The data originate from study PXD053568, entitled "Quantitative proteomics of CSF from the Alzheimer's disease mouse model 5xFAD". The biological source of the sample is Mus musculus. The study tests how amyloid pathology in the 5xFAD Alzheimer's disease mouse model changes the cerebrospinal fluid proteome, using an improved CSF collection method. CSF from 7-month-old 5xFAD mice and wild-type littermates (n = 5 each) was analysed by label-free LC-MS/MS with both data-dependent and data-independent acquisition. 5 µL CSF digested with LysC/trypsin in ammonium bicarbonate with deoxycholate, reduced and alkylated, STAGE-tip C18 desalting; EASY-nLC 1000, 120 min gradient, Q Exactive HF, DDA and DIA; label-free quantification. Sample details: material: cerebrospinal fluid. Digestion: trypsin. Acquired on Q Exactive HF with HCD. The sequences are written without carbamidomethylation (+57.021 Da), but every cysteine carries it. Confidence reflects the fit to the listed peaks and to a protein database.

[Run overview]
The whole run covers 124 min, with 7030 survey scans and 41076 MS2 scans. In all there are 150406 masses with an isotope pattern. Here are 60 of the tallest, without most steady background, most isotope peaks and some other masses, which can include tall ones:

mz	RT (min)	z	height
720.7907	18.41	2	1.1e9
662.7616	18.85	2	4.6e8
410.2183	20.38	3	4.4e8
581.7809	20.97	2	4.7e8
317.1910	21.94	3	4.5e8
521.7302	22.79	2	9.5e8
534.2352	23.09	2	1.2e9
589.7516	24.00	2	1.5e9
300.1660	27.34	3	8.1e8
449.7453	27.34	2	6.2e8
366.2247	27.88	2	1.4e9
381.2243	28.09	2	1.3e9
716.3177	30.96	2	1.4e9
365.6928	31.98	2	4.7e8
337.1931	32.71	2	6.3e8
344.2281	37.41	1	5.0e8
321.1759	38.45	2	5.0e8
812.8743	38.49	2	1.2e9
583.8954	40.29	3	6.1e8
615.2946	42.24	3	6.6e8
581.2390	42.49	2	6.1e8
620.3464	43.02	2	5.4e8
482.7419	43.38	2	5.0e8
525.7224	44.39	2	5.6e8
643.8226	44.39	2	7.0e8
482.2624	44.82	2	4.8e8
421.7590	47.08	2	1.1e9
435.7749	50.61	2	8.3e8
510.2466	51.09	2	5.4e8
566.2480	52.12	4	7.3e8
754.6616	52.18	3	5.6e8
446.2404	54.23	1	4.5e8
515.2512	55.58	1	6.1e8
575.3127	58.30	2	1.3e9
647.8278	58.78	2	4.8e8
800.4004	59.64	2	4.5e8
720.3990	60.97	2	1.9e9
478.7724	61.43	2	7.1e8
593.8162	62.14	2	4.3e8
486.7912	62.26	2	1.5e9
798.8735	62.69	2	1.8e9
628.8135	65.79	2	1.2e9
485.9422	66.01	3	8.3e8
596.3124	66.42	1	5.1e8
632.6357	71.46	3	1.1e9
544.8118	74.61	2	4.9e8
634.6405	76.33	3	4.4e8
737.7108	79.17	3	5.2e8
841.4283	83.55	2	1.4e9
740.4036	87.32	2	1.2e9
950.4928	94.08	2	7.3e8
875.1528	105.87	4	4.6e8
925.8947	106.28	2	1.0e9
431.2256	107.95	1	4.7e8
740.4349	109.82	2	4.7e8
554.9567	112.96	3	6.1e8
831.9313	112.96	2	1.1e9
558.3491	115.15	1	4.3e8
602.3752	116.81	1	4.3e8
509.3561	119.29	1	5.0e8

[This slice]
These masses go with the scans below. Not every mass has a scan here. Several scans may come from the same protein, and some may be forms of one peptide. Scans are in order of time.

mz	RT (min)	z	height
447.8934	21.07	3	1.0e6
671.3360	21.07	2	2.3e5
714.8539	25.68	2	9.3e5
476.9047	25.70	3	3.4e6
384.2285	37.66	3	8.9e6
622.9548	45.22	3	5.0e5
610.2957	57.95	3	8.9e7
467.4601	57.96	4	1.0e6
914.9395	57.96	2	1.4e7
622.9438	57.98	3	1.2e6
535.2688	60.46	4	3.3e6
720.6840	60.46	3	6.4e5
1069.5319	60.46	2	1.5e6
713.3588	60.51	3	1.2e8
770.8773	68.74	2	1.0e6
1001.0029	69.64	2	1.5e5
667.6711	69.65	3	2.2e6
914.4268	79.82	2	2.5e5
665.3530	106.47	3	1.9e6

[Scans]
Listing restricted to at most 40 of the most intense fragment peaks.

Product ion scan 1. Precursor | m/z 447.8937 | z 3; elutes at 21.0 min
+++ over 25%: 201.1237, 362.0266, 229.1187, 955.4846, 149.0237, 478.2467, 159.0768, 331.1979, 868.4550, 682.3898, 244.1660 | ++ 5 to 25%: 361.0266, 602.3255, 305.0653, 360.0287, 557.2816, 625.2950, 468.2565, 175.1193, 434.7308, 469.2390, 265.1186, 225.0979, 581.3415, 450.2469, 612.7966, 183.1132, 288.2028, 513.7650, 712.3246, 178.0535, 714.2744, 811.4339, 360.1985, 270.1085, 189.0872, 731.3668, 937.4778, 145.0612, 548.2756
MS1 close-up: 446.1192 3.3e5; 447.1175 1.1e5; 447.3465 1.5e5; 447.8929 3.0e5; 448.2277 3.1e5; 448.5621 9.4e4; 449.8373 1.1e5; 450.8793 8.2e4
Annotated peaks: 201.1237 [a2]; 229.1187 [b2]; 955.4846 [y9]; 478.2467 [y9 2+]; 159.0768 [int SA]; 331.1979 [y3]; 868.4550 [y8]; 682.3898 [y6]; 244.1660 [y2]; 557.2816 [y11 2+]; 468.2565 [y4]; 434.7308 [y8 2+]; 469.2390 [y9-H2O 2+]; 225.0979 [int HS]; 581.3415 [y5]; 450.2469 [y4-H2O]; 612.7966 [y12-H2O 2+]; 513.7650 [y10 2+]; 811.4339 [y7]; 937.4778 [y9-H2O]; 145.0612 [int SG]; 548.2756 [y11-H2O 2+]
Peptide candidates:
1. VESASGETLHSPK: very strong
Protein: Alpha-2-HS-glycoprotein (Ahsg, P29699)

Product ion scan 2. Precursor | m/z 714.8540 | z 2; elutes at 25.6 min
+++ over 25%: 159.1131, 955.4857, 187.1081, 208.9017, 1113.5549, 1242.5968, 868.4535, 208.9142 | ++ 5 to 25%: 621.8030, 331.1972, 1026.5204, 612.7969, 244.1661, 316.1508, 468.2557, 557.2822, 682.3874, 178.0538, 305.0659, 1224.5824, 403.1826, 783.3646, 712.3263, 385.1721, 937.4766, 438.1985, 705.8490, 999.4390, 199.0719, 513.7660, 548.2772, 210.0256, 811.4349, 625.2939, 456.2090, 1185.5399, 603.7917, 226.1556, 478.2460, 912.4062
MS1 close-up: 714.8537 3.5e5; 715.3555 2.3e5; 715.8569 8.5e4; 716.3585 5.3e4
Compared with scan 1, this peptide measures about 87.03 Da heavier. Recurring here: that scan's y4, y6, y7, y8, y9, y9 2+, y10 2+ and y11 2+. Shifted by that mass: that scan's b2 to 316.1508 (b3 here).
Annotated peaks: 159.1131 [a2]; 955.4857 [y9]; 187.1081 [b2]; 1113.5549 [y11]; 1242.5968 [y12]; 868.4535 [y8]; 621.8030 [y12 2+]; 331.1972 [y3]; 1026.5204 [y10]; 612.7969 [y12-H2O 2+]; 244.1661 [y2]; 316.1508 [b3]; 468.2557 [y4]; 557.2822 [y11 2+]; 682.3874 [y6]; 1224.5824 [y12-H2O]; 403.1826 [b4]; 385.1721 [b4-H2O]; 937.4766 [y9-H2O]; 705.8490 [precursor-H2O 2+]; 513.7660 [y10 2+]; 548.2772 [y11-H2O 2+]; 811.4349 [y7]; 456.2090 [b5-H2O]; 1185.5399 [b12]; 226.1556 [y2-H2O]; 478.2460 [y9 2+]
Peptide candidates:
1. SVESASGETLHSPK: very strong
Protein: Alpha-2-HS-glycoprotein (Ahsg, P29699)

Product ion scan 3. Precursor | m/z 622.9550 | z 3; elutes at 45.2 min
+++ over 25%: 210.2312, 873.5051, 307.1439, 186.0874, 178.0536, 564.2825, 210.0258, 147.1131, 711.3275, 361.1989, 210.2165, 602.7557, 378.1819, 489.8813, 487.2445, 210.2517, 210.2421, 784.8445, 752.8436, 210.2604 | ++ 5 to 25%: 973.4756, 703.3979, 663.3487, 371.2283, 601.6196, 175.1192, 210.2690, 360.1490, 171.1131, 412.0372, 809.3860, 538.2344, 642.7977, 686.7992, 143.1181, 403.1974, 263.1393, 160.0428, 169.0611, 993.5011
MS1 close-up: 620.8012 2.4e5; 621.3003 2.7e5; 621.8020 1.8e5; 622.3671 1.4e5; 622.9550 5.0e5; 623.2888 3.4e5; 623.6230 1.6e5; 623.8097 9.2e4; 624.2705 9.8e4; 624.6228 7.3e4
Annotated peaks: 307.1439 [y2]; 186.0874 [b2]; 564.2825 [y5]; 147.1131 [y1]; 711.3275 [y13 2+]; 602.7557 [b11 2+]; 378.1819 [y3]; 784.8445 [y14 2+]; 752.8436 [y14-CH4SO 2+]; 663.3487 [y6]; 601.6196 [precursor-CH4SO 3+]; 538.2344 [b10 2+]; 642.7977 [y12 2+]; 686.7992 [b13-H2O 2+]; 169.0611 [b2-NH3]
Peptide candidates:
1. ANLM[+15.9949]HNLGGEEVSVACK, carrying a sodium ion in place of a proton (+21.982 Da) at an undetermined site: strong
Protein: Alpha-2-HS-glycoprotein (Ahsg, P29699)

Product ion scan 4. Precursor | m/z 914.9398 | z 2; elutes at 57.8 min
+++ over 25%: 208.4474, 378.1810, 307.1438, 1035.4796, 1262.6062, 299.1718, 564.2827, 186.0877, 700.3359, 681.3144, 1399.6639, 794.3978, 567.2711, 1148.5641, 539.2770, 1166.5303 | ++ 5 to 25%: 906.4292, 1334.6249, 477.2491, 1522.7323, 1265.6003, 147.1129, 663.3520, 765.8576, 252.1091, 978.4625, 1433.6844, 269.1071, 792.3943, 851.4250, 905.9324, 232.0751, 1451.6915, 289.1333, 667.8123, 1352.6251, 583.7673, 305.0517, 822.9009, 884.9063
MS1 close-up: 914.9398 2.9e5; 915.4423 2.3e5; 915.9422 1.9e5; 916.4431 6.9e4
Against scan 3, the neutral mass is about 37.98 Da lighter. Shared peaks include that scan's b2, y1, y2, y3, y5 and y6. Shifted by that mass, divided by the ion's charge: that scan's b11 2+ to 583.7673, y14 2+ to 765.8576.
Annotated peaks: 378.1810 [y3]; 307.1438 [y2]; 1035.4796 [y10]; 1262.6062 [y12]; 299.1718 [b3]; 564.2827 [y5]; 186.0877 [b2]; 700.3359 [y13 2+]; 681.3144 [b6]; 1399.6639 [y13]; 794.3978 [b7]; 567.2711 [b5]; 1148.5641 [y11]; 539.2770 [a5]; 1166.5303 [b11]; 906.4292 [precursor-NH3 2+]; 1334.6249 [b13-H2O]; 477.2491 [y4]; 1522.7323 [b15]; 1265.6003 [b12]; 147.1129 [y1]; 663.3520 [y6]; 765.8576 [y14 2+]; 252.1091 [int HN]; 978.4625 [y9]; 1433.6844 [b14-H2O]; 269.1071 [int MH]; 792.3943 [y7]; 851.4250 [b8]; 905.9324 [precursor-H2O 2+]; 232.0751 [int AC]; 1451.6915 [b14]; 289.1333 [y2-H2O]; 667.8123 [b13-H2O 2+]; 1352.6251 [b13]; 583.7673 [b11 2+]
Peptide candidates:
1. ANLMHNLGGEEVSVACK: very strong
Protein: Alpha-2-HS-glycoprotein (Ahsg, P29699)

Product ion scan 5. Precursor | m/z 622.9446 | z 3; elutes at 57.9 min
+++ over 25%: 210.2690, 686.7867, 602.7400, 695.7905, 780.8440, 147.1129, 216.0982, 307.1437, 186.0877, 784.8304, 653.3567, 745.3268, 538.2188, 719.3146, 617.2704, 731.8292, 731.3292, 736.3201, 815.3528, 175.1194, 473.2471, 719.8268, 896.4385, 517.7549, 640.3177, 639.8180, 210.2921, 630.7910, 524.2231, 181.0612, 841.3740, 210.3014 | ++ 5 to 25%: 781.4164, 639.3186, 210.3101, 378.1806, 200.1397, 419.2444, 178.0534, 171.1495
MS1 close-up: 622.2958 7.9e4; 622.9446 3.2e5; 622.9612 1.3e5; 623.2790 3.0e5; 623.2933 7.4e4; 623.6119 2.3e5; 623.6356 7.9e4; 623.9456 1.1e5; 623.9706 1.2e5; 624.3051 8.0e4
Relative to scan 4, this peptide measures about 37.95 Da heavier. Shared peaks include scan 4's b2, y1, y2 and y3. Shifted by that mass, divided by the ion's charge: scan 4's b11 2+ to 602.7400, y13 2+ to 719.3146, y14 2+ to 784.8304.
Annotated peaks: 686.7867 [b13-H2O 2+]; 602.7400 [b11 2+]; 695.7905 [b13 2+]; 780.8440 [b15 2+]; 147.1129 [y1]; 307.1437 [y2]; 186.0877 [b2]; 784.8304 [y14 2+]; 745.3268 [b14 2+]; 538.2188 [b10 2+]; 719.3146 [y13 2+]; 617.2704 [precursor-NH3 3+]; 736.3201 [b14-H2O 2+]; 841.3740 [y15 2+]; 378.1806 [y3]
Peptide candidates:
1. ANLMHNLGGEEVSVACK with a calcium ion in place of two protons (+37.947 Da) (unlocalised): strong
Protein: Alpha-2-HS-glycoprotein (Ahsg, P29699)

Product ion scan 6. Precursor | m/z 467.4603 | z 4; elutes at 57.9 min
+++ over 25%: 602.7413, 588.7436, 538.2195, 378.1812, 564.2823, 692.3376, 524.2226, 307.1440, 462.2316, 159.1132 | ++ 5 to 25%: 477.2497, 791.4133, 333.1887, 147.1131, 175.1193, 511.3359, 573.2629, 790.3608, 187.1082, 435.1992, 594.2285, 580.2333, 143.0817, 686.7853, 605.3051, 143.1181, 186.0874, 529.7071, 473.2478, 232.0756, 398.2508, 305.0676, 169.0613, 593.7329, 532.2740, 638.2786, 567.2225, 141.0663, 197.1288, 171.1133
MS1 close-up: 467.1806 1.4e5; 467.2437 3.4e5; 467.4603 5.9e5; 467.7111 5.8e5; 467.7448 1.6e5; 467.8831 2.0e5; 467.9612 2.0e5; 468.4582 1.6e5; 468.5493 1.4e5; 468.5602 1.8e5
The same neutral mass as scan 5, at another charge and at about the same time. Recurring here: scan 5's b2, b10 2+, b11 2+, y1, y2 and y3.
Annotated peaks: 602.7413 [b11 2+]; 538.2195 [b10 2+]; 378.1812 [y3]; 564.2823 [y5]; 307.1440 [y2]; 159.1132 [int VS-CO]; 477.2497 [y4]; 147.1131 [y1]; 187.1082 [int VS]; 594.2285 [b11-NH3 2+]; 686.7853 [b13-H2O 2+]; 143.1181 [int LG-CO]; 186.0874 [b2]; 529.7071 [b10-NH3 2+]; 232.0756 [int AC]; 169.0613 [b2-NH3]; 593.7329 [b11-H2O 2+]; 171.1133 [int LG]
Peptide candidates:
1. ANLMHNLGGEEVSVACK plus a calcium ion in place of two protons (+37.947 Da), site not determined: strong
Protein: Alpha-2-HS-glycoprotein (Ahsg, P29699)

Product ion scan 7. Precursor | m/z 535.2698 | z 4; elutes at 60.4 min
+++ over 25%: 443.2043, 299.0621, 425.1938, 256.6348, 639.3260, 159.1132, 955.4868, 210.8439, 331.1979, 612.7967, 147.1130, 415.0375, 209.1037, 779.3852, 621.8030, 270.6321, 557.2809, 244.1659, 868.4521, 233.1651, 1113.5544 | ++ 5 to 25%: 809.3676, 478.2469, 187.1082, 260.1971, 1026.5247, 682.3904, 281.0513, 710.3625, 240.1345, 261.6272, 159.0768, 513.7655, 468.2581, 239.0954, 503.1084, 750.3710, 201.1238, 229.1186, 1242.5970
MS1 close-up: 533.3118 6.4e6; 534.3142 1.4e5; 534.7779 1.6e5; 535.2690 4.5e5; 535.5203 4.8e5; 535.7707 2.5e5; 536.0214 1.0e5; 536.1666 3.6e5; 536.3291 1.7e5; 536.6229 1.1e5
Compared with scan 2, this peptide measures about 709.36 Da heavier. Shared peaks include scan 2's y9, y9 2+, y10, y10 2+, y11, y11 2+, y12 and y12 2+.
Annotated peaks: 443.2043 [b4]; 425.1938 [b4-H2O]; 639.3260 [b6]; 159.1132 [int SV-CO]; 955.4868 [y9]; 331.1979 [y3]; 612.7967 [y12-H2O 2+]; 147.1130 [y1]; 209.1037 [b2]; 779.3852 [b8-H2O]; 621.8030 [y12 2+]; 270.6321 [b5 2+]; 557.2809 [y11 2+]; 244.1659 [y2]; 868.4521 [y8]; 1113.5544 [y11]; 478.2469 [y9 2+]; 187.1082 [int SV]; 1026.5247 [y10]; 682.3904 [y6]; 710.3625 [b7]; 261.6272 [b5-H2O 2+]; 159.0768 [int AS]; 513.7655 [y10 2+]; 468.2581 [y4]; 750.3710 [y15 2+]; 201.1238 [int VE-CO]; 229.1186 [int VE]; 1242.5970 [y12]
Peptide candidates:
1. HAFSPVASVESASGETLHSPK: very strong
Protein: Alpha-2-HS-glycoprotein (Ahsg, P29699)

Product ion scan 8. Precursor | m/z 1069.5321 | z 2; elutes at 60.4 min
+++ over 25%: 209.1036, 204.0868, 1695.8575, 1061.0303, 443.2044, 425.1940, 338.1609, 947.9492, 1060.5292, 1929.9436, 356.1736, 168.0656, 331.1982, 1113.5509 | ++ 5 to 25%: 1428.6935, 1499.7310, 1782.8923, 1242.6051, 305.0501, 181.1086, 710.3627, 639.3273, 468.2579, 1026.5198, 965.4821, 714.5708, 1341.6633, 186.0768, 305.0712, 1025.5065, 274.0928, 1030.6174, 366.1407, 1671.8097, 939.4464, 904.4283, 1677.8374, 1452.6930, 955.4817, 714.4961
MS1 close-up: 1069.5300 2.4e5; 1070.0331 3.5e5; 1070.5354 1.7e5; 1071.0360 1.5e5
Same neutral mass as scan 7, at another charge and at about the same time. Shared peaks include that scan's b6, b7, y3, y4, y9, y10, y11 and y12.
Annotated peaks: 209.1036 [b2]; 1695.8575 [y17]; 1061.0303 [precursor-NH3 2+]; 443.2044 [b4]; 425.1940 [b4-H2O]; 338.1609 [b3-H2O]; 947.9492 [b19 2+]; 1060.5292 [precursor-H2O 2+]; 1929.9436 [y19]; 356.1736 [b3]; 331.1982 [y3]; 1113.5509 [y11]; 1428.6935 [y14]; 1499.7310 [y15]; 1782.8923 [y18]; 1242.6051 [y12]; 181.1086 [a2]; 710.3627 [b7]; 639.3273 [b6]; 468.2579 [y4]; 1026.5198 [y10]; 965.4821 [y19 2+]; 1341.6633 [y13]; 1025.5065 [b10]; 904.4283 [b18 2+]; 1677.8374 [y17-H2O]; 955.4817 [y9]
Peptide candidates:
1. HAFSPVASVESASGETLHSPK: very strong
Protein: Alpha-2-HS-glycoprotein (Ahsg, P29699)

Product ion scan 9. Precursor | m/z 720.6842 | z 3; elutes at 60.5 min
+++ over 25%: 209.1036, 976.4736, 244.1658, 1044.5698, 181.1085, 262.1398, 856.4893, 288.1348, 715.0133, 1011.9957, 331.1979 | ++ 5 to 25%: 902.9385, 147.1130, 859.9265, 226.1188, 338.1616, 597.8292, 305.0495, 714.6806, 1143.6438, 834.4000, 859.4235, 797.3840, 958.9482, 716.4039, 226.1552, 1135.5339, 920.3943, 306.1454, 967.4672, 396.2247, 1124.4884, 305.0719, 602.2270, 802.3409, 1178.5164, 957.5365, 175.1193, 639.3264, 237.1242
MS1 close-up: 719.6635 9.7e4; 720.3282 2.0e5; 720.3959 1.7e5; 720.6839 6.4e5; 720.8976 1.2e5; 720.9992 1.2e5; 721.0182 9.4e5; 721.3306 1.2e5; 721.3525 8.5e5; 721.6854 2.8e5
Relative to scan 7, this peptide measures about 21.98 Da heavier. The peaks in common include that scan's b2, b6, y1, y2 and y3. Moved by the same mass: scan 7's y11 to 1135.5339.
Annotated peaks: 209.1036 [b2]; 976.4736 [y19 2+]; 244.1658 [y2]; 181.1085 [a2]; 288.1348 [int AFS-H2O]; 715.0133 [precursor-NH3 3+]; 1011.9957 [y20 2+]; 331.1979 [y3]; 902.9385 [y18 2+]; 147.1130 [y1]; 859.9265 [y17 2+ isotope]; 226.1188 [y4-NH3 2+]; 338.1616 [b3-H2O]; 714.6806 [precursor-H2O 3+]; 859.4235 [y17 2+]; 958.9482 [b19 2+]; 226.1552 [y2-H2O]; 1135.5339 [y11]; 306.1454 [int AFS]; 967.4672 [y19-H2O 2+]; 639.3264 [b6]
Peptide candidates:
1. HAFSPVASVESASGETLHSPK, carrying a sodium ion in place of a proton (+21.982 Da) at an undetermined site: strong
Protein: Alpha-2-HS-glycoprotein (Ahsg, P29699)

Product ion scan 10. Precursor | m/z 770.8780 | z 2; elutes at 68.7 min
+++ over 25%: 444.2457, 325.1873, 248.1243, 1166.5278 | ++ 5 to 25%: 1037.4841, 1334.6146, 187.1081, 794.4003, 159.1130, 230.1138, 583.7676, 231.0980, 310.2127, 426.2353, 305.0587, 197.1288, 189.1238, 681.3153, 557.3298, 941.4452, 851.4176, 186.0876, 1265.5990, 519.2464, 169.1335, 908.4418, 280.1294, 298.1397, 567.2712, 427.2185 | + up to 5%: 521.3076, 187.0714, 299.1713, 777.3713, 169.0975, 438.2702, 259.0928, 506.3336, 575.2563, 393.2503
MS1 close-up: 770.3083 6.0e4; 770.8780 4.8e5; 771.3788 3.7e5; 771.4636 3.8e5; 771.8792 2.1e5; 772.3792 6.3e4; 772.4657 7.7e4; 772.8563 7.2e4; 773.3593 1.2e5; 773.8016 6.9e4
Compared with scan 4, this peptide measures about 288.12 Da lighter. Recurring here: that scan's b3, b5, b6, b7, b8, b11, b11 2+ and b12. Moved by the same mass: scan 4's y4 to 189.1238 (y2 here).
Annotated peaks: 1166.5278 [b11]; 1037.4841 [b10]; 1334.6146 [b13-H2O]; 794.4003 [b7]; 583.7676 [b11 2+]; 189.1238 [y2]; 681.3153 [b6]; 851.4176 [b8]; 186.0876 [b2]; 1265.5990 [b12]; 519.2464 [b10 2+]; 908.4418 [b9]; 567.2712 [b5]; 299.1713 [b3]; 777.3713 [b7-NH3]; 575.2563 [b11-NH3 2+]
Peptide candidates:
1. ANLMHNLGGEEVSVA: very strong
Protein: Alpha-2-HS-glycoprotein (Ahsg, P29699)

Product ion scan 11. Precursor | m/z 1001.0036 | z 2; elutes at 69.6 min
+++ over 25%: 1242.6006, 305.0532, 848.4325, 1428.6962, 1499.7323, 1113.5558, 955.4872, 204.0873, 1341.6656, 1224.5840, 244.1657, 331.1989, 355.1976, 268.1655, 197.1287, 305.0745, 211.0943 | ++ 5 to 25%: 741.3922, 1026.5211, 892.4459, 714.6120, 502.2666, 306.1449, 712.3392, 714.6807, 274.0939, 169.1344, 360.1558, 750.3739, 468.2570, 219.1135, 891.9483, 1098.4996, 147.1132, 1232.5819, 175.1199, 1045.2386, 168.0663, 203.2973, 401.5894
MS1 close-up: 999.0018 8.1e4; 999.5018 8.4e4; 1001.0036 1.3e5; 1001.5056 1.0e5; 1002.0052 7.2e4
Against scan 8, the neutral mass is about 137.06 Da lighter. Shared peaks include that scan's y4, y9, y10, y11, y12, y13, y14 and y15. Moved by the same mass: scan 8's b3 to 219.1135 (b2 here), b4 to 306.1449 (b3 here), b6 to 502.2666 (b5 here).
Annotated peaks: 1242.6006 [y12]; 848.4325 [y17 2+]; 1428.6962 [y14]; 1499.7323 [y15]; 1113.5558 [y11]; 955.4872 [y9]; 1341.6656 [y13]; 1224.5840 [y12-H2O]; 244.1657 [y2]; 331.1989 [y3]; 355.1976 [int SPVA]; 268.1655 [int PVA]; 197.1287 [int PV]; 741.3922 [b8-H2O]; 1026.5211 [y10]; 892.4459 [y18 2+ isotope]; 502.2666 [b5]; 306.1449 [b3]; 169.1344 [int PV-CO]; 750.3739 [y15 2+]; 468.2570 [y4]; 219.1135 [b2]; 891.9483 [y18 2+]; 147.1132 [y1]
Peptide candidates:
1. AFSPVASVESASGETLHSPK: very strong
Protein: Alpha-2-HS-glycoprotein (Ahsg, P29699)

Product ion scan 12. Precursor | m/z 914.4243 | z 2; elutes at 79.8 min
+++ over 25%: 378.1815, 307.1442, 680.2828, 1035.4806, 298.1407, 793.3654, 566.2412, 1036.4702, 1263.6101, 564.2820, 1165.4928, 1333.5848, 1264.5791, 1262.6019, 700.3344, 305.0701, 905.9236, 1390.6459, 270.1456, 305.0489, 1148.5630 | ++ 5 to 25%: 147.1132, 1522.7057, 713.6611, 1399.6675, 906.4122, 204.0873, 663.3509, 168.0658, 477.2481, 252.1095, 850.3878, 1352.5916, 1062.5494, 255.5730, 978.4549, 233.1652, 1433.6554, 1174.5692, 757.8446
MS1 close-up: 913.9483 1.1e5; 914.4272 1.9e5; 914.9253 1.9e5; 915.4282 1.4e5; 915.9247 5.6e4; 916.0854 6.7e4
Relative to scan 4, this peptide measures about 1.03 Da lighter. The peaks in common include scan 4's y5, y6, y9, y10, y11, y12, y13 and y13 2+. Moved by the same mass: that scan's b5 to 566.2412, b6 to 680.2828, b7 to 793.3654, b8 to 850.3878, b11 to 1165.4928.
Annotated peaks: 378.1815 [y3]; 307.1442 [y2]; 680.2828 [b6]; 1035.4806 [y10]; 793.3654 [b7]; 566.2412 [b5]; 1263.6101 [y12 isotope]; 564.2820 [y5]; 1165.4928 [b11]; 1333.5848 [b13-H2O]; 1262.6019 [y12]; 700.3344 [y13 2+]; 1148.5630 [y11]; 147.1132 [y1]; 1399.6675 [y13]; 663.3509 [y6]; 477.2481 [y4]; 252.1095 [int HN]; 850.3878 [b8]; 978.4549 [y9]
Peptide candidates:
1. AN[-17.0265]LM[+15.9949]HNLGGEEVSVACK: moderate
Protein: Alpha-2-HS-glycoprotein (Ahsg, P29699), if the peptide is right

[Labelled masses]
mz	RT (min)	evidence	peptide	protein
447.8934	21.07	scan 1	VESASGETLHSPK	Ahsg
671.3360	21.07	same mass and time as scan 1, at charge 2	VESASGETLHSPK	Ahsg
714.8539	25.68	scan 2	SVESASGETLHSPK	Ahsg
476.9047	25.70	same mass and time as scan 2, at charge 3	SVESASGETLHSPK	Ahsg
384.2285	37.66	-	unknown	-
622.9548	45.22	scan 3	ANLM[+15.9949]HNLGGEEVSVACK + a sodium ion in place of a proton (+21.982 Da) (site open)	Ahsg
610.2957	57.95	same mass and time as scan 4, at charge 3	ANLMHNLGGEEVSVACK	Ahsg
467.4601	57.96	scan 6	ANLMHNLGGEEVSVACK with a calcium ion in place of two protons (+37.947 Da) (unlocalised)	Ahsg
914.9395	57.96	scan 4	ANLMHNLGGEEVSVACK	Ahsg
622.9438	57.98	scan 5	ANLMHNLGGEEVSVACK with a calcium ion in place of two protons (+37.947 Da) (unlocalised)	Ahsg
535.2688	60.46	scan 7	HAFSPVASVESASGETLHSPK	Ahsg
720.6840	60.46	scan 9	HAFSPVASVESASGETLHSPK and a sodium ion in place of a proton (+21.982 Da), position not fixed by the fragments	Ahsg
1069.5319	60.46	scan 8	HAFSPVASVESASGETLHSPK	Ahsg
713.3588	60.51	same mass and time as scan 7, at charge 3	HAFSPVASVESASGETLHSPK	Ahsg
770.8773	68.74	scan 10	ANLMHNLGGEEVSVA	Ahsg
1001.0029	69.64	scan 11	AFSPVASVESASGETLHSPK	Ahsg
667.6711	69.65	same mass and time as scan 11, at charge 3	AFSPVASVESASGETLHSPK	Ahsg
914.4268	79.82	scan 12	AN[-17.0265]LM[+15.9949]HNLGGEEVSVACK (uncertain)	Ahsg, if the peptide is right
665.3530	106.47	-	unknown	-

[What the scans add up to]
- Scans 1, 2, 3, 4, 5, 6, 7, 8, 9, 10 and 11: 6 peptides of Alpha-2-HS-glycoprotein (Ahsg, P29699). These scans cover residues 232-248 and 302-322 of its 345 residues. Scan 12 may belong here too.